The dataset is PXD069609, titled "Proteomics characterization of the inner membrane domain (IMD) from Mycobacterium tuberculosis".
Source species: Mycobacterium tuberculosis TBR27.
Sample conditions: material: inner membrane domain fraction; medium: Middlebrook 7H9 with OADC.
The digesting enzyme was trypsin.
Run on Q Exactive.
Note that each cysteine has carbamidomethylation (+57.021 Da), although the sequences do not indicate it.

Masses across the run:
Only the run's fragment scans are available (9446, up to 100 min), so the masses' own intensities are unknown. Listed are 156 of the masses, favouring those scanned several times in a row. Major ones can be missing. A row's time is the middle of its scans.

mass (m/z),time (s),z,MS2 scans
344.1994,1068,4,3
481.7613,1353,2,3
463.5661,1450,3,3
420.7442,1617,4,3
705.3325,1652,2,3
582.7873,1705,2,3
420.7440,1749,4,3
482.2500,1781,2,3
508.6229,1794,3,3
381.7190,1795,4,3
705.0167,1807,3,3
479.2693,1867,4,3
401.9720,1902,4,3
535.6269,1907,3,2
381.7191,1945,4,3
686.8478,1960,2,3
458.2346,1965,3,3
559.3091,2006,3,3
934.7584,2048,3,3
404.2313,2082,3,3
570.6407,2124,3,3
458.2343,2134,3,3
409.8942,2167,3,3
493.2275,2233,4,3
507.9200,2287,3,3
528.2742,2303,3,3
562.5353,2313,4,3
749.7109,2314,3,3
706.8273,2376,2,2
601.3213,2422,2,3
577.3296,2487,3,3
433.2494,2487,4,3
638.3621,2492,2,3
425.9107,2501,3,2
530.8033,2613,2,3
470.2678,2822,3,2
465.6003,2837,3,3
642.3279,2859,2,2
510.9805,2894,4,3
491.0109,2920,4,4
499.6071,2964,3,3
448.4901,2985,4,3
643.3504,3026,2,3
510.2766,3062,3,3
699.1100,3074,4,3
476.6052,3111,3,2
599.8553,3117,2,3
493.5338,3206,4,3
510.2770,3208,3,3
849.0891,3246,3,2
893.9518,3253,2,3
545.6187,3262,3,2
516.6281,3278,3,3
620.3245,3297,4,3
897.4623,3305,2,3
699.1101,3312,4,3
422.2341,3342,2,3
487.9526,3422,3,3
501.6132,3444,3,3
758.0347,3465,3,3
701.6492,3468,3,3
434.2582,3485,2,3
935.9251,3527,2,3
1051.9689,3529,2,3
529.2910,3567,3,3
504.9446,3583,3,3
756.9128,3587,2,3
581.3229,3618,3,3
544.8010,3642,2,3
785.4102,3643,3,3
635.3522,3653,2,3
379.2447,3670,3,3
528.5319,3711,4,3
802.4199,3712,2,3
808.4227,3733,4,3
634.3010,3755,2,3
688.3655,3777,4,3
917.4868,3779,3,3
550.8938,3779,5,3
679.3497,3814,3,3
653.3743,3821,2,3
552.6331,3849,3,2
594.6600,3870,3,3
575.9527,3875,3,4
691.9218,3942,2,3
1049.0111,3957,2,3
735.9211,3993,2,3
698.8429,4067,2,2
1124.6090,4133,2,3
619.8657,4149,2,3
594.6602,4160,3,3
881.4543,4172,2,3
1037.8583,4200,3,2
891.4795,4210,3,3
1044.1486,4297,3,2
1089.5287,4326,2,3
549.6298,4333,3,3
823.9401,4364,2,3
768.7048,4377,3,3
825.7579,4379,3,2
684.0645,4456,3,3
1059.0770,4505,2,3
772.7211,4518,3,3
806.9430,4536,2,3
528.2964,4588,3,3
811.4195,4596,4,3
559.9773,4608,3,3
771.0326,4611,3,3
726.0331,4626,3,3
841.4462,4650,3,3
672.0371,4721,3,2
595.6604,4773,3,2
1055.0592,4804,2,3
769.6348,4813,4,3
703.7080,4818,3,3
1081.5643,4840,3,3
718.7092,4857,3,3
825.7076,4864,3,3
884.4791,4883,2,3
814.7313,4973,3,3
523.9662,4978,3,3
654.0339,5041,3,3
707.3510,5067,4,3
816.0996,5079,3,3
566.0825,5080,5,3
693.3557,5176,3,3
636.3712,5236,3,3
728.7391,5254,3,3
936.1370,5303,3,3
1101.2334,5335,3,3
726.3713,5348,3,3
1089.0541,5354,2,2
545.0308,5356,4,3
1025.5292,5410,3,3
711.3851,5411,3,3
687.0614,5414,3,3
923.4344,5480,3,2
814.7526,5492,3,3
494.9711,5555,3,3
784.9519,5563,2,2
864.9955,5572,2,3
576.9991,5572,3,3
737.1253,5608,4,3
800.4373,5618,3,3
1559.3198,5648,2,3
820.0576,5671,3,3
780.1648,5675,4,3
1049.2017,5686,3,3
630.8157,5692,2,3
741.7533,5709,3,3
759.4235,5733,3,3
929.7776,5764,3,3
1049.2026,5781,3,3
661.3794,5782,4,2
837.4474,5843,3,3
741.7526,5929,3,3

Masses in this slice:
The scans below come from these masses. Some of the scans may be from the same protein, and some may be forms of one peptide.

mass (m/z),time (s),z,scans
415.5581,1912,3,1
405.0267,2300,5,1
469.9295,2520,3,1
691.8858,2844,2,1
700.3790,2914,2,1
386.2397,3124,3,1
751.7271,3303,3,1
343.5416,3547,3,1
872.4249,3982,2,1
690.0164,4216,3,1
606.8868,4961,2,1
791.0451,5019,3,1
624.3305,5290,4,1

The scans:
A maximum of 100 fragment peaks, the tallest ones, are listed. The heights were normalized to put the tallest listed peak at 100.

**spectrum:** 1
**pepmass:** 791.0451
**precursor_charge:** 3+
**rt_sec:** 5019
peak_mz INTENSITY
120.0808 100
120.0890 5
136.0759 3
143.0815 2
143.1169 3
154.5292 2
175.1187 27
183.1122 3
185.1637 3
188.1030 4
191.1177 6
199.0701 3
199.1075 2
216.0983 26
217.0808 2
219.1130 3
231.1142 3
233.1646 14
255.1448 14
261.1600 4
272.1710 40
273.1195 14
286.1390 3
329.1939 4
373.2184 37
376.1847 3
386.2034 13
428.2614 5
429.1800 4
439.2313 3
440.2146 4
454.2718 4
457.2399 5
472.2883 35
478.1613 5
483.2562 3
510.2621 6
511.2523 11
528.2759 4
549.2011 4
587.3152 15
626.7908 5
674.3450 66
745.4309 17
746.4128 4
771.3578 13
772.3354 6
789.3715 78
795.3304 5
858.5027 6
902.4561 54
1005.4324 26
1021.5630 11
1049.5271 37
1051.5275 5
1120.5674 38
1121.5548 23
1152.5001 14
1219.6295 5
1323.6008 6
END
Peptide matches:
* NTGLAACTTDFVAFLDSDVTPR | high, 99%
Source protein: Pre-mycofactocin glycosyltransferase (mftF, P9WMX1)
Ions assigned:
ion	m/z
immonium F	120.0808
int. AA	143.0815
y1	175.1187
a2	188.1030
int. AF-28	191.1177
b2-17	199.0701
int. TP	199.1075
b2	216.0983
int. TD	217.0808
int. AF	219.1130
int. FL-28	233.1646
y2-17	255.1448
int. FL	261.1600
y2	272.1710
b3	273.1195
y3	373.2184
int. FLD	376.1847
b4	386.2034
b5-18	439.2313
b5-17	440.2146
y4-18	454.2718
b5	457.2399
y4	472.2883
int. CTTD	478.1613
b6-18	510.2621
b6-17	511.2523
b6	528.2759
y5	587.3152
y6	674.3450
b8-17	772.3354
y8	902.4561
b10	1005.4324
y9	1049.5271
y10	1120.5674
y10 13C	1121.5548
b11	1152.5001
y11	1219.6295

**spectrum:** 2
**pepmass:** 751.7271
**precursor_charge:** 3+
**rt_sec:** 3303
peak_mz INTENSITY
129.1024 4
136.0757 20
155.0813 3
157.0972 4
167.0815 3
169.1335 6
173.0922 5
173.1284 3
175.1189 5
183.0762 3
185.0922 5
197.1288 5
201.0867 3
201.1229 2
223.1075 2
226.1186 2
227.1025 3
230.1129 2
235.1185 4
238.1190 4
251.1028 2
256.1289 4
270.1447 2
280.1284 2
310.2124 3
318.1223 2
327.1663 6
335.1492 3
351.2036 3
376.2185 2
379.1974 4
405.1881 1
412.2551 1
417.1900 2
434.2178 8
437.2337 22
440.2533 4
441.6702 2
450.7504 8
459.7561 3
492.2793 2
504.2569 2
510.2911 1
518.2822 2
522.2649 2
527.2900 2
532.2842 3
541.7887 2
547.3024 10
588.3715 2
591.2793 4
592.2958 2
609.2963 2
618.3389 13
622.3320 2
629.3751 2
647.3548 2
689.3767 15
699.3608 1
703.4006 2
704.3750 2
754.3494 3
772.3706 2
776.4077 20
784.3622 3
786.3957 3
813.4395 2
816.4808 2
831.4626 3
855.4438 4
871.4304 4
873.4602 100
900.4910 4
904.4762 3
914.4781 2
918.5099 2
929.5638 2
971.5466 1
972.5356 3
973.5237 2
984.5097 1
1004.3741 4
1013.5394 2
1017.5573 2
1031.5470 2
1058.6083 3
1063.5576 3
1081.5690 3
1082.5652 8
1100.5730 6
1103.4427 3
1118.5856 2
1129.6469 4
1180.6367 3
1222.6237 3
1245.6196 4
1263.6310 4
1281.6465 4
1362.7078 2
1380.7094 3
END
Peptide matches:
* EAPVLPHSTVSYVPSAAIVCR | high, 99%
Source protein: Pre-mycofactocin glycosyltransferase (mftF, P9WMX1)
Ions assigned:
ion	m/z
immonium Y	136.0757
int. PS-28	157.0972
int. PS-18	167.0815
int. PV-28	169.1335
a2	173.0922
int. TV-28	173.1284
y1	175.1189
b2-18	183.0762
int. PS	185.0922
int. PV	197.1288
b2	201.0867
int. TV	201.1229
int. SY-28	223.1075
int. SAA	230.1129
int. PH	235.1185
int. PSA-18	238.1190
int. SY	251.1028
int. PSA	256.1289
a3	270.1447
b3-18	280.1284
int. PVL	310.2124
y2-17	318.1223
int. PSAA	327.1663
y2	335.1492
b4-18	379.1974
y3-17	417.1900
y3	434.2178
y8^2+	437.2337
int. PSAAI	440.2533
b5-18	492.2793
b5	510.2911
int. PHSTV	522.2649
y4	547.3024
int. PHSTVS	609.2963
y5	618.3389
y6	689.3767
y7	776.4077
y8-18	855.4438
y8	873.4602
b9-18	914.4781
y9	972.5356
y9 13C	973.5237
b10-18	1013.5394
b10	1031.5470
b11-18	1100.5730
b11	1118.5856
y11	1222.6237
b12-18	1263.6310
b12	1281.6465
b13-18	1362.7078
b13	1380.7094

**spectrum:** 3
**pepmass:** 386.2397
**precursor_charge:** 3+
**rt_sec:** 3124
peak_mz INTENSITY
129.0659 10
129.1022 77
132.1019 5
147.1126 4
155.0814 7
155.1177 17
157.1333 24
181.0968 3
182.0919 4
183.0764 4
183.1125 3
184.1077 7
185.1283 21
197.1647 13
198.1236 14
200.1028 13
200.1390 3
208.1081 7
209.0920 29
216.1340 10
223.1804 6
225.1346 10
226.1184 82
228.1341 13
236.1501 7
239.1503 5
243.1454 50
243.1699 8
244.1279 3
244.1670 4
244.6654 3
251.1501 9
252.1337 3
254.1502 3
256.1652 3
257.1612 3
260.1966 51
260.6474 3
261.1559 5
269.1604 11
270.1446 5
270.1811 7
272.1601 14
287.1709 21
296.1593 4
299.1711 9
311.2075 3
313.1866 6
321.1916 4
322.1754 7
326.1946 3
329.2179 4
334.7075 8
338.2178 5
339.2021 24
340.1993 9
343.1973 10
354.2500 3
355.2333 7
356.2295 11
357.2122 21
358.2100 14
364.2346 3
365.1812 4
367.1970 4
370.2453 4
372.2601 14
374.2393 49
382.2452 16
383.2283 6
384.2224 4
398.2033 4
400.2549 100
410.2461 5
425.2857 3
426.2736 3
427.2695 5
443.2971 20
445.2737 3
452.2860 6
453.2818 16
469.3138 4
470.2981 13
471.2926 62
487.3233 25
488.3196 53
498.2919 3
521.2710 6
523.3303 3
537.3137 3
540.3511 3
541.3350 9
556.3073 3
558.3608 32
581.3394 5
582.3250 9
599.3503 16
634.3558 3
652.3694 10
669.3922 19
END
Peptide matches:
* KSALAQALNKL | high, 99%
Source protein: Small ribosomal subunit protein bS20 (rpsT, P9WH41)
Ions assigned:
ion	m/z
y1	132.1019
int. AL-28	157.1333
int. AL	185.1283
b2-18	198.1236
int. AQ	200.1028
int. LN-28	200.1390
b2	216.1340
int. LN	228.1341
b5^2+	236.1501
int. NK	243.1454
y2-17	243.1699
y4^2+	244.1670
y4^2+ 13C	244.6654
int. SAL-18	254.1502
int. ALA	256.1652
y2	260.1966
b3-18	269.1604
b3-17	270.1446
int. SAL	272.1601
b3	287.1709
int. ALN	299.1711
int. LAQ	313.1866
int. SALA	343.1973
y3-18	356.2295
y3-17	357.2122
a4	372.2601
y3	374.2393
b4-18	382.2452
b4-17	383.2283
int. ALAQ	384.2224
b4	400.2549
int. ALNK	427.2695
a5	443.2971
b5-18	453.2818
y4-18	469.3138
y4-17	470.2981
b5	471.2926
y4	487.3233
y5-17	541.3350
y5	558.3608
b6-18	581.3394
b6-17	582.3250
b6	599.3503
y6-17	669.3922

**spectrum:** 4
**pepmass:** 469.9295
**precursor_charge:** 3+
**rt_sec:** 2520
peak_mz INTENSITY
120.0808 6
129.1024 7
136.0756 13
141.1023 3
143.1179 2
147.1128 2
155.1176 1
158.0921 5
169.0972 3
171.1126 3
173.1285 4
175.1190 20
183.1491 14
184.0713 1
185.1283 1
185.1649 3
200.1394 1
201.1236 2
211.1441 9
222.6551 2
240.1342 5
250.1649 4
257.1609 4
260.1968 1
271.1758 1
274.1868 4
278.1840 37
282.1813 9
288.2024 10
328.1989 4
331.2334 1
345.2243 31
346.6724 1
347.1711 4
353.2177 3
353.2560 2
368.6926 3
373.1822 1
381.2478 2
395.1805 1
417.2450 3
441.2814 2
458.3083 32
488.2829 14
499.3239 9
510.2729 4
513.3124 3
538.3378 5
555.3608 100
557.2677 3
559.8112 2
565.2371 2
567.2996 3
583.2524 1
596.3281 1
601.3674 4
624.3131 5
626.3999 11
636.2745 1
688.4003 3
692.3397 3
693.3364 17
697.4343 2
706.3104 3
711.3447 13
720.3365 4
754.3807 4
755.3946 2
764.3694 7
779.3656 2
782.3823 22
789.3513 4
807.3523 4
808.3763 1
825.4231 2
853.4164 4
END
Peptide matches:
* KAFYGGSAAPLAVR | high, 99%
Source protein: Pre-mycofactocin glycosyltransferase (mftF, P9WMX1)
Ions assigned:
ion	m/z
immonium F	120.0808
immonium Y	136.0756
int. AP-28	141.1023
int. AV-28	143.1179
y1-17	158.0921
int. AP	169.0972
int. AV	171.1126
y1	175.1190
int. PL-28	183.1491
int. LA	185.1283
b2	200.1394
int. PL	211.1441
int. AAP	240.1342
y2-17	257.1609
y2	274.1868
y5^2+	278.1840
int. APL	282.1813
y3-17	328.1989
y3	345.2243
b7-18^2+	347.1711
int. AAPL	353.2177
int. PLAV	381.2478
y4-17	441.2814
y4	458.3083
b4	510.2729
y5-17	538.3378
y5	555.3608
b6	624.3131
y6	626.3999
b7-18	693.3364
y7	697.4343
b7	711.3447
a8	754.3807
a8 13C	755.3946
b8-18	764.3694
b8	782.3823
a9	825.4231
b9	853.4164
Further peaks fit a co-eluting peptide: SERPSYSLAEIR (3+), giving y2 288.2024, b3 373.1822, y3 417.2450, y4 488.2829, b5 557.2677, y5 601.3674, y6 688.4003, b6 720.3365, b7 807.3523

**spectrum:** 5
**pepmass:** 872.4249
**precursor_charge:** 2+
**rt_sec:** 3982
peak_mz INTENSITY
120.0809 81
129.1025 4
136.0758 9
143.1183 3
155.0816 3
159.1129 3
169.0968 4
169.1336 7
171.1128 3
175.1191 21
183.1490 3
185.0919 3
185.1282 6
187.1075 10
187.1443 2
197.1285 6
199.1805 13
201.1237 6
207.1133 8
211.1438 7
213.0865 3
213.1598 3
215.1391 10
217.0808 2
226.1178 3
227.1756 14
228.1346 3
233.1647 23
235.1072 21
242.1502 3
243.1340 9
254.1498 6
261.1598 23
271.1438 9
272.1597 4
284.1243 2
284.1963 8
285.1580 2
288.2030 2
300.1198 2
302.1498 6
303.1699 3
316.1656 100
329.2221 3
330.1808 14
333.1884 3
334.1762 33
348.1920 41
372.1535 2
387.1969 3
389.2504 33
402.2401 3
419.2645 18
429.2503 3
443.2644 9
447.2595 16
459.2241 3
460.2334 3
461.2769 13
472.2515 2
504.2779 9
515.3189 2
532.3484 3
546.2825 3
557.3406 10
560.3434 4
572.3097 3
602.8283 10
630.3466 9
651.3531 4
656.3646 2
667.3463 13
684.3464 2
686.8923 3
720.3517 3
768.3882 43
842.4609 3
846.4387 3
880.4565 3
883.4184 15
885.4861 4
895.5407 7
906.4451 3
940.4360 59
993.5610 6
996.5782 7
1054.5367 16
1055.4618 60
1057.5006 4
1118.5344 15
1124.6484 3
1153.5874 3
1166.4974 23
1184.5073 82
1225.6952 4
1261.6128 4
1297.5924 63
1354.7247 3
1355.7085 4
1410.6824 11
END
Peptide matches:
* VSFLLEDGDTYDTLR | high, 99%
Source protein: Pyridoxamine 5'-phosphate oxidase (CAB90_03351, A0A2I7WB82)
Ions assigned:
ion	m/z
immonium F	120.0809
immonium Y	136.0758
a2	159.1129
b2-18	169.0968
y1	175.1191
b2	187.1075
int. TL-28	187.1443
int. TL-18	197.1285
int. LL-28	199.1805
int. SF-28	207.1133
int. TL	215.1391
int. DT	217.0808
int. LL	227.1756
int. FL-28	233.1647
int. SF	235.1072
int. LE	243.1340
int. FL	261.1598
y2	288.2030
b3-18	316.1656
int. SFL-18	330.1808
b3	334.1762
int. SFL	348.1920
y3	389.2504
a4	419.2645
b4-18	429.2503
b4	447.2595
int. SFLL	461.2769
y4	504.2779
a5	532.3484
b5	560.3434
y5	667.3463
y6	768.3882
y7	883.4184
y8	940.4360
y9	1055.4618
y10-18	1166.4974
y10	1184.5073
y11	1297.5924
y12	1410.6824

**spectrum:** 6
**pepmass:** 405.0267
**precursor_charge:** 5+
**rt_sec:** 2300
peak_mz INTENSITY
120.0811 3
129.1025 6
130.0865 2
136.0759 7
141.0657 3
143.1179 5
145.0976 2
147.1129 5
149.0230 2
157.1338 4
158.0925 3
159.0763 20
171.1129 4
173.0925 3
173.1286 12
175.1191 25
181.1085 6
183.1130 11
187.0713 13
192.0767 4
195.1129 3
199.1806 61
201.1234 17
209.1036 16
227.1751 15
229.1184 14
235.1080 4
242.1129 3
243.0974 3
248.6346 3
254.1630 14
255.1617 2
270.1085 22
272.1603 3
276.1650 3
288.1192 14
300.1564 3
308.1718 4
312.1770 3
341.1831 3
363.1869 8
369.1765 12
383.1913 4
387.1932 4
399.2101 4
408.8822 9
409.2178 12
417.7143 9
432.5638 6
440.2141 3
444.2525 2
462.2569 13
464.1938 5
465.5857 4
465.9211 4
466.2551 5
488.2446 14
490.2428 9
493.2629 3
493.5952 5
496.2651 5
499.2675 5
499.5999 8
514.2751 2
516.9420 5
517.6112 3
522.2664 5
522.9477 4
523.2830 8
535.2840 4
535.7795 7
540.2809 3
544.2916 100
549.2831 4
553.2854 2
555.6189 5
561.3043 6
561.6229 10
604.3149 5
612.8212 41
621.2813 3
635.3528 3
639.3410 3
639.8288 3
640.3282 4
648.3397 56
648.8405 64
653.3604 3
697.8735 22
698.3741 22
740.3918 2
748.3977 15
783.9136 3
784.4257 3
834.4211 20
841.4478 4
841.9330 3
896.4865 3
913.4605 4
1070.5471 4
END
Peptide matches:
* ILLDATVAHPRPPSGPSHR | high, 99%
Source protein: Pre-mycofactocin glycosyltransferase (mftF, P9WMX1)
Ions assigned:
ion	m/z
int. VA-28	143.1179
int. AT-28	145.0976
y1-17	158.0925
int. DA-28	159.0763
int. VA	171.1129
int. AT	173.0925
int. TV-28	173.1286
y1	175.1191
int. AH-28	181.1085
int. TV-18	183.1130
int. DA	187.0713
int. PP	195.1129
a2	199.1806
int. TV	201.1234
int. AH	209.1036
b2	227.1751
int. LD	229.1184
int. PSG	242.1129
y4^2+	248.6346
int. PR	254.1630
int. PR 13C	255.1617
int. DAT-18	270.1085
int. ATV	272.1603
int. DAT	288.1192
int. LDA	300.1564
int. VAH	308.1718
y2	312.1770
int. DATV	387.1932
y3	399.2101
y11^3+	408.8822
int. TVAH	409.2178
y8^2+	417.7143
y12^3+	432.5638
int. AHPR	462.2569
y13^3+	465.5857
y13^3+ 13C	465.9211
y13^3+ 13C2	466.2551
y4	496.2651
y14^3+	499.2675
y14^3+ 13C	499.5999
y15^3+	522.9477
y15^3+ 13C	523.2830
y10-17^2+	535.7795
y10^2+	544.2916
y5	553.2854
y11-17^2+	604.3149
y11^2+	612.8212
y12-18^2+	639.3410
y12-17^2+	639.8288
y12-17^2+ 13C	640.3282
y12^2+	648.3397
y12^2+ 13C	648.8405
y13^2+	697.8735
y13^2+ 13C	698.3741
y14^2+	748.3977
y15^2+	783.9136
y15^2+ 13C	784.4257
y8	834.4211
y10-17	1070.5471

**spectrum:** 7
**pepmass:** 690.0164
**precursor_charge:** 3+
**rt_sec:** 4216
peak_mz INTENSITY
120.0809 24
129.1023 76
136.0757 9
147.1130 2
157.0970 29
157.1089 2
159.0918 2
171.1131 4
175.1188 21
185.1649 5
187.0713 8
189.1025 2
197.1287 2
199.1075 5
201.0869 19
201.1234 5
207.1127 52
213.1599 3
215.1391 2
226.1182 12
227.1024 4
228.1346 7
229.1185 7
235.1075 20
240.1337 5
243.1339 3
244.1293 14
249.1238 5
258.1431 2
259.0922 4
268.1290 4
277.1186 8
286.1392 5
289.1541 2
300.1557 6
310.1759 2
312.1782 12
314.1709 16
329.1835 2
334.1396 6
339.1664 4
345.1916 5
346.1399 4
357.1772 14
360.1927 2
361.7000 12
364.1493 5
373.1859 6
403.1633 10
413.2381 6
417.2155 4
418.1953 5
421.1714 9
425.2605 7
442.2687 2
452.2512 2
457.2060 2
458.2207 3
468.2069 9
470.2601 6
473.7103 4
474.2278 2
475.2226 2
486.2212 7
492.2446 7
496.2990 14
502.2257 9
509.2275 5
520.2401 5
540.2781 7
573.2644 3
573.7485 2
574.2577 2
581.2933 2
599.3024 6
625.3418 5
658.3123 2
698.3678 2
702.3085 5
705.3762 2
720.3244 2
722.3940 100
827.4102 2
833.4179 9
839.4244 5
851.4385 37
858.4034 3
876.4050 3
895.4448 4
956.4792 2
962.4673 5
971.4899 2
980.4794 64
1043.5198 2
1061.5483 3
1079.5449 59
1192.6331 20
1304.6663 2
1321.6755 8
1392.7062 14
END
Peptide matches:
* GVSFEGVAEIVEEPEALHR | high, 99%
Source protein: Pyridoxamine 5'-phosphate oxidase (CAB90_03351, A0A2I7WB82)
Ions assigned:
ion	m/z
immonium F	120.0809
a2	129.1023
b2	157.0970
y1-18	157.1089
int. VA	171.1131
y1	175.1188
int. IV-28	185.1649
int. EG	187.0713
int. EP-28	199.1075
int. AE	201.0869
int. VE-28	201.1234
int. SF-28	207.1127
int. IV	213.1599
int. EI-28	215.1391
b3-18	226.1182
int. EP	227.1024
int. GVA	228.1346
int. VE	229.1185
int. SF	235.1075
int. EI	243.1339
b3	244.1293
int. FE-28	249.1238
int. EE	259.0922
int. EGV-18	268.1290
int. FE	277.1186
int. EGV	286.1392
int. VAE	300.1557
y2	312.1782
int. AEI	314.1709
int. FEG	334.1396
int. SFE-18	346.1399
int. EGVA	357.1772
y6^2+	361.7000
int. SFE	364.1493
b4-18	373.1859
int. VAEI	413.2381
y7-18^2+	417.2155
int. SFEG	421.1714
y3	425.2605
a5	492.2446
y4	496.2990
b5-18	502.2257
b5	520.2401
y9^2+	540.2781
y5	625.3418
y6	722.3940
y15^2+	839.4244
y7	851.4385
b9-18	858.4034
b9	876.4050
y17^2+	956.4792
y8-18	962.4673
b10-18	971.4899
y8	980.4794
y9	1079.5449
y10	1192.6331
y11	1321.6755
y12	1392.7062

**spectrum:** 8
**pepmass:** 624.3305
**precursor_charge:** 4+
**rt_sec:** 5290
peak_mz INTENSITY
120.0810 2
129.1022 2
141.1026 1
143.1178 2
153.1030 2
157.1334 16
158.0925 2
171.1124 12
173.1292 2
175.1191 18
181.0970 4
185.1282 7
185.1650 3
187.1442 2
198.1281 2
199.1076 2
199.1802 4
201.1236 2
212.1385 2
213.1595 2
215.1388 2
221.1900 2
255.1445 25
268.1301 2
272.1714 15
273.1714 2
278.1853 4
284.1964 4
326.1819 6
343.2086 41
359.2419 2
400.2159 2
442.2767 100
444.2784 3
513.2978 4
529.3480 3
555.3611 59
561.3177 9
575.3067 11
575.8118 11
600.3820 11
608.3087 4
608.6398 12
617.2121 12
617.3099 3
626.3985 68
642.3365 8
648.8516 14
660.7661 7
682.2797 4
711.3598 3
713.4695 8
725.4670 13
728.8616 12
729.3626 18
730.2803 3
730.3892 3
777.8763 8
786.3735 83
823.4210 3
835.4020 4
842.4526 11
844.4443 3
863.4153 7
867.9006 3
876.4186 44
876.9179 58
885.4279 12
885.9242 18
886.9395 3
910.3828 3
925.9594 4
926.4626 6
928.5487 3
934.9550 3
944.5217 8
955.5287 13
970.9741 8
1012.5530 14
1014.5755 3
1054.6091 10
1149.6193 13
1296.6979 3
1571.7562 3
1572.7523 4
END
Peptide matches:
* RGWLESLLGHFCDPTVALVAPR | high, 99%
Source protein: Pre-mycofactocin glycosyltransferase (mftF, P9WMX1)
Ions assigned:
ion	m/z
immonium F	120.0810
int. LG-28	143.1178
int. AL-28	157.1334
y1-17	158.0925
int. LG	171.1124
int. SL-28	173.1292
y1	175.1191
int. PT-18	181.0970
int. AL	185.1282
int. LV-28	185.1650
int. PT	199.1076
int. SL	201.1236
int. LV	213.1595
y2-17	255.1445
y2	272.1714
y2 13C	273.1714
y5^2+	278.1853
int. LLG	284.1964
y3-17	326.1819
y3	343.2086
b3	400.2159
y4	442.2767
b4	513.2978
y5	555.3611
b10^2+	575.3067
b10^2+ 13C	575.8118
y6	626.3985
b5	642.3365
b11^2+	648.8516
b6-18	711.3598
y7	725.4670
b12^2+	728.8616
b6	729.3626
b13^2+	786.3735
b7	842.4526
b15-18^2+	876.4186
b15-17^2+	876.9179
b15^2+	885.4279
b15^2+ 13C	885.9242
b16-18^2+	925.9594
b16-18^2+ 13C	926.4626
b16^2+	934.9550
b8	955.5287
b9	1012.5530
b10	1149.6193
b11	1296.6979
b13	1571.7562
b13 13C	1572.7523

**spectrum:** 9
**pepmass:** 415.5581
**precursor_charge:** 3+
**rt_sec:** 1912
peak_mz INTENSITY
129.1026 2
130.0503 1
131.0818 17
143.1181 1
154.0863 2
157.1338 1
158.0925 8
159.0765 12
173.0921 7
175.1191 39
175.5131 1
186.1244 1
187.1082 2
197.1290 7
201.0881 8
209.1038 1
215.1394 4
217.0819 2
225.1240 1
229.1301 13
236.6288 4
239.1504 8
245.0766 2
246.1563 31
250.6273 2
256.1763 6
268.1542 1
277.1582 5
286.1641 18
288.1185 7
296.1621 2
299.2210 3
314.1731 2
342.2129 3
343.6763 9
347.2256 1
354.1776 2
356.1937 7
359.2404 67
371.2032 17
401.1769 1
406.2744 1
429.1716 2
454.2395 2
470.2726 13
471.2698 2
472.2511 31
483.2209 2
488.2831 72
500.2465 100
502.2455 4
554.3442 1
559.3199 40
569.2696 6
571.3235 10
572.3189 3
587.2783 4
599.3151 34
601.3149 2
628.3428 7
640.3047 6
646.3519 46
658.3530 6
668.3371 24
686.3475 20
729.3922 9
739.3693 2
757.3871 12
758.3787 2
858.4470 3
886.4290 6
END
Peptide matches:
* VRDEVSAELAR | high, 99%
Source protein: Pre-mycofactocin glycosyltransferase (mftF, P9WMX1)
Ions assigned:
ion	m/z
int. SA-28	131.0818
y1-17	158.0925
int. SA	159.0765
int. AE-28	173.0921
y1	175.1191
int. VS	187.1082
int. AE	201.0881
int. DE-28	217.0819
y2-17	229.1301
b2-17	239.1504
int. DE	245.0766
y2	246.1563
b4^2+	250.6273
b2	256.1763
int. SAE	288.1185
int. AEL-18	296.1621
int. AEL	314.1731
y3-17	342.2129
b6^2+	343.6763
b3-17	354.1776
y3	359.2404
b3	371.2032
int. RDE	401.1769
y4-18	470.2726
y4-18 13C	471.2698
a4	472.2511
b4-17	483.2209
y4	488.2831
b4	500.2465
y5	559.3199
a5	571.3235
a5 13C	572.3189
b5	599.3151
y6-18	628.3428
y6	646.3519
a6	658.3530
b6-18	668.3371
b6	686.3475
a7	729.3922
b7-18	739.3693
b7	757.3871
b7 13C	758.3787
b8	886.4290

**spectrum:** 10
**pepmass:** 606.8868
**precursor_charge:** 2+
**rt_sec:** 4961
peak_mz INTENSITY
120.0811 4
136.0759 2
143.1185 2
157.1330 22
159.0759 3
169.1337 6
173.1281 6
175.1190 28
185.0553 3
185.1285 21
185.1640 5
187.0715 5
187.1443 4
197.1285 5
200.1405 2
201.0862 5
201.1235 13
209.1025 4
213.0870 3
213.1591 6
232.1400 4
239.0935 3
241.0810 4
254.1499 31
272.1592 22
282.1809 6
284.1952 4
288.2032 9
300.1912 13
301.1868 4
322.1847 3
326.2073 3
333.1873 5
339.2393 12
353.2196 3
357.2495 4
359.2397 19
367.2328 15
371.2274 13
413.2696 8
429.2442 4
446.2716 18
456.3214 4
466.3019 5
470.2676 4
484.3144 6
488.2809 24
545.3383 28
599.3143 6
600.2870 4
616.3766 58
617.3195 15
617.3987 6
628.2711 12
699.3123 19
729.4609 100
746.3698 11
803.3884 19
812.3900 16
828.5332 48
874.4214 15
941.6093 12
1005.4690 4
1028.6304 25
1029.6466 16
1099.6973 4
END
Peptide matches:
* LASLVIAVLTGR | high, 99%
Source protein: Pre-mycofactocin glycosyltransferase (mftF, P9WMX1)
Ions assigned:
ion	m/z
a2	157.1330
int. AS	159.0759
int. SL-28	173.1281
y1	175.1190
b2	185.1285
int. LV-28	185.1640
int. SL	201.1235
int. LV	213.1591
y2	232.1400
b3-18	254.1499
b3	272.1592
int. SLV-18	282.1809
int. VIA	284.1952
int. SLV	300.1912
y3	333.1873
b4-18	367.2328
int. ASLV	371.2274
int. SLVI	413.2696
y4-17	429.2442
y4	446.2716
a5	456.3214
b5-18	466.3019
b5	484.3144
y5	545.3383
y6	616.3766
y7	729.4609
y8	828.5332
y9	941.6093
y10	1028.6304
y10 13C	1029.6466
y11	1099.6973
Further peaks fit a co-eluting peptide: DDLFHALMAGEEEALR (3+), giving y2 288.2032, y3 359.2397, y4 488.2809, y5 617.3195, b5 628.2711, b6 699.3123, y6 746.3698, y7 803.3884, b7 812.3900, y8 874.4214, y9 1005.4690

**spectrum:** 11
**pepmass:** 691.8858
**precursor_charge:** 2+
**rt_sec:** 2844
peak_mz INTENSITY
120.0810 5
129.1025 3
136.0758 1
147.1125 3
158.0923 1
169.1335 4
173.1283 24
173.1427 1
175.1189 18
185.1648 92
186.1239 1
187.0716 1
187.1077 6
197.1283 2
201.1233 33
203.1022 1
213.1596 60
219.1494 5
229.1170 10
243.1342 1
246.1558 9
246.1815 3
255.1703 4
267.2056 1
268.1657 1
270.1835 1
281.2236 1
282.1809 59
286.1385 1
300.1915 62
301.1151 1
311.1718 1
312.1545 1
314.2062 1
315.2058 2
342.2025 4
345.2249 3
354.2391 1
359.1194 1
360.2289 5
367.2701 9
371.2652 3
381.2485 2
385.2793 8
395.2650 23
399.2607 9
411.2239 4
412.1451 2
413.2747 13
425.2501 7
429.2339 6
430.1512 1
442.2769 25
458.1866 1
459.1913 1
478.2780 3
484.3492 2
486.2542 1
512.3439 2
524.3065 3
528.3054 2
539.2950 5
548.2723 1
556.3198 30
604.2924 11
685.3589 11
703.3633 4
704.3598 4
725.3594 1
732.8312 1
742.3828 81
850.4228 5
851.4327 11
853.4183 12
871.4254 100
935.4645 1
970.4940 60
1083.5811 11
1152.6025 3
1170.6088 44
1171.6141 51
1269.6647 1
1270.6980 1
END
Peptide matches:
* IVSLVEGENPVAR | high, 99%
Source protein: Pre-mycofactocin glycosyltransferase (mftF, P9WMX1)
Ions assigned:
ion	m/z
y1-17	158.0923
int. PV-28	169.1335
int. SL-28	173.1283
y1	175.1189
a2	185.1648
int. EG	187.0716
int. VS	187.1077
int. PV	197.1283
int. SL	201.1233
b2	213.1596
int. VE	229.1170
y2	246.1558
int. PVA	268.1657
b3-18	282.1809
int. VEG	286.1385
b3	300.1915
int. GEN	301.1151
int. NPV	311.1718
int. LVE	342.2025
y3	345.2249
a4	385.2793
b4-18	395.2650
int. VSLV	399.2607
b4	413.2747
y4-17	425.2501
int. SLVE	429.2339
int. EGEN	430.1512
y4	442.2769
a5	484.3492
b5	512.3439
y5-17	539.2950
y5	556.3198
y6	685.3589
y7-17	725.3594
y7	742.3828
y8-18	853.4183
y8	871.4254
y9	970.4940
y10	1083.5811
y11-18	1152.6025
y11	1170.6088
y11 13C	1171.6141

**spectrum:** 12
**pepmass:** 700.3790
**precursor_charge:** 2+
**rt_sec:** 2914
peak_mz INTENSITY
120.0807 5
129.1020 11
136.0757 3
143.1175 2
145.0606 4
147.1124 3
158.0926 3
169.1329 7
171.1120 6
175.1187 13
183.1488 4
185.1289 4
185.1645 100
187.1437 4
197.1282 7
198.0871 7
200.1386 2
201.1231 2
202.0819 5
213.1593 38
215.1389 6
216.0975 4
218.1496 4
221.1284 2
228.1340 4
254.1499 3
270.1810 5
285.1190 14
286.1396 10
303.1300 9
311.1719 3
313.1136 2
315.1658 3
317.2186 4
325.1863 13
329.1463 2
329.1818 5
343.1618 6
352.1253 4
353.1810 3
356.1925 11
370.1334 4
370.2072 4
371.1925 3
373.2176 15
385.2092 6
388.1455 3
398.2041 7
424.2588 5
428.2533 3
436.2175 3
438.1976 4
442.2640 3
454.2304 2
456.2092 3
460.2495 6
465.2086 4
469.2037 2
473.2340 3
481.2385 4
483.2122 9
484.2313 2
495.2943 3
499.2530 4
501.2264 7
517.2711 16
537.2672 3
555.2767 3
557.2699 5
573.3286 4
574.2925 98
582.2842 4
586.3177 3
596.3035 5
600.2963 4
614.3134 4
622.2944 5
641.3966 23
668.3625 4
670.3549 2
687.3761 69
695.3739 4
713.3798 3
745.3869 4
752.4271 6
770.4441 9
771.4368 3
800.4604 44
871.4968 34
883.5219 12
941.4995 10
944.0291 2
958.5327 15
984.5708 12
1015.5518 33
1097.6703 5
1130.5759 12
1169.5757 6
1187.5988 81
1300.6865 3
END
Peptide matches:
* VLGDGSALLGGSPTR | high, 99%
Source protein: Pre-mycofactocin glycosyltransferase (mftF, P9WMX1)
Ions assigned:
ion	m/z
int. LG-28	143.1175
int. GS	145.0606
y1-17	158.0926
int. LG	171.1120
y1	175.1187
int. AL	185.1289
a2	185.1645
int. GSA-18	198.0871
int. GGS	202.0819
b2	213.1593
int. GSA	216.0975
int. LGG	228.1340
b3	270.1810
int. LGD	286.1396
int. LGGS	315.1658
int. GSAL	329.1818
int. LGDG	343.1618
y3-17	356.1925
y3	373.2176
b4	385.2092
y4	460.2495
y5	517.2711
y6-17	557.2699
y6	574.2925
b7-18	582.2842
b7	600.2963
y7-17	670.3549
y7	687.3761
b8-18	695.3739
b8	713.3798
y8	800.4604
y9	871.4968
y10-17	941.4995
y10	958.5327
y11	1015.5518
y12	1130.5759
y13	1187.5988
y14	1300.6865

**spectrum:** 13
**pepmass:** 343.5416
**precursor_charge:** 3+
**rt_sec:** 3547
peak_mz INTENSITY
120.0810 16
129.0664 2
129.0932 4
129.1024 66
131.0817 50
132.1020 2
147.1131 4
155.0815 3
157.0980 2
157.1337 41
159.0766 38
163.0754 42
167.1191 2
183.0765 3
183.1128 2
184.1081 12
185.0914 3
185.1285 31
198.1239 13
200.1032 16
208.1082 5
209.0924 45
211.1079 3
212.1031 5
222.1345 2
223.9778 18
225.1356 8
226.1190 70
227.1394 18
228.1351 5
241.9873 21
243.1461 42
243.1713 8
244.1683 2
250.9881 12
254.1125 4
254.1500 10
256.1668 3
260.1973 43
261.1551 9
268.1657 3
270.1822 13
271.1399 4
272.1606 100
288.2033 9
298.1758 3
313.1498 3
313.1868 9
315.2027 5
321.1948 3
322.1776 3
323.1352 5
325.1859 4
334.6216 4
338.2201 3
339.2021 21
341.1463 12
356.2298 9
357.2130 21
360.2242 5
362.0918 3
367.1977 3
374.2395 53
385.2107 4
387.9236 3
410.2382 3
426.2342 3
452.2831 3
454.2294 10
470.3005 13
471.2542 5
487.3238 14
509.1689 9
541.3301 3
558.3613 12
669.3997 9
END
Compared with scan 3, the neutral mass is about 128.09 Da lighter. The peaks in common include that scan's y1, y2, y3, y4, y4^2+ and y5. Shifted by that mass: scan 3's b3 to 159.0766 (b2 here), b4 to 272.1606 (b3 here), b6 to 471.2542 (b5 here).
Peptide matches:
* SALAQALNKL | high, 99%
Source protein: Small ribosomal subunit protein bS20 (rpsT, P9WH41)
Ions assigned:
ion	m/z
a2	131.0817
y1	132.1020
b2	159.0766
y2-17	243.1713
y4^2+	244.1683
b3-18	254.1500
int. ALA	256.1668
y2	260.1973
int. AQA	271.1399
b3	272.1606
int. LAQ	313.1868
b4-18	325.1859
y3-18	356.2298
y3-17	357.2130
y3	374.2395
b5-17	454.2294
y4-17	470.3005
b5	471.2542
y4	487.3238
y5-17	541.3301
y5	558.3613
y6-17	669.3997

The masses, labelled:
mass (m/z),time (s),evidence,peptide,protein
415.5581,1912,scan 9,VRDEVSAELAR,mftF
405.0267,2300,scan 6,ILLDATVAHPRPPSGPSHR,mftF
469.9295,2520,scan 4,KAFYGGSAAPLAVR,mftF
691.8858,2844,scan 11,IVSLVEGENPVAR,mftF
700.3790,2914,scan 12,VLGDGSALLGGSPTR,mftF
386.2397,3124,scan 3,KSALAQALNKL,rpsT
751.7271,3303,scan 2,EAPVLPHSTVSYVPSAAIVCR,mftF
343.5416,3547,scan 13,SALAQALNKL,rpsT
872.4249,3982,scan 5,VSFLLEDGDTYDTLR,Pyridoxamine 5'-phosphate oxidase (A0A2I7WB82)
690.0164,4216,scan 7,GVSFEGVAEIVEEPEALHR,Pyridoxamine 5'-phosphate oxidase (A0A2I7WB82)
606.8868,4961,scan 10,LASLVIAVLTGR,mftF
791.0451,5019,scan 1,NTGLAACTTDFVAFLDSDVTPR,mftF
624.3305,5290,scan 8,RGWLESLLGHFCDPTVALVAPR,mftF

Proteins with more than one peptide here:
- Scans 1, 2, 4, 6, 8, 9, 10, 11 and 12: 9 peptides of Pre-mycofactocin glycosyltransferase (mftF, P9WMX1). These scans cover residues 20-34, 53-82, 148-204, 218-238, 294-307 and 337-348 of its 470 residues.
- Scans 3 and 13: 2 peptides of Small ribosomal subunit protein bS20 (rpsT, P9WH41). These scans cover residues 76-86 of its 86 residues.
- Scans 5 and 7: 2 peptides of Pyridoxamine 5'-phosphate oxidase (CAB90_03351, A0A2I7WB82). These scans cover residues 71-104 of its 163 residues.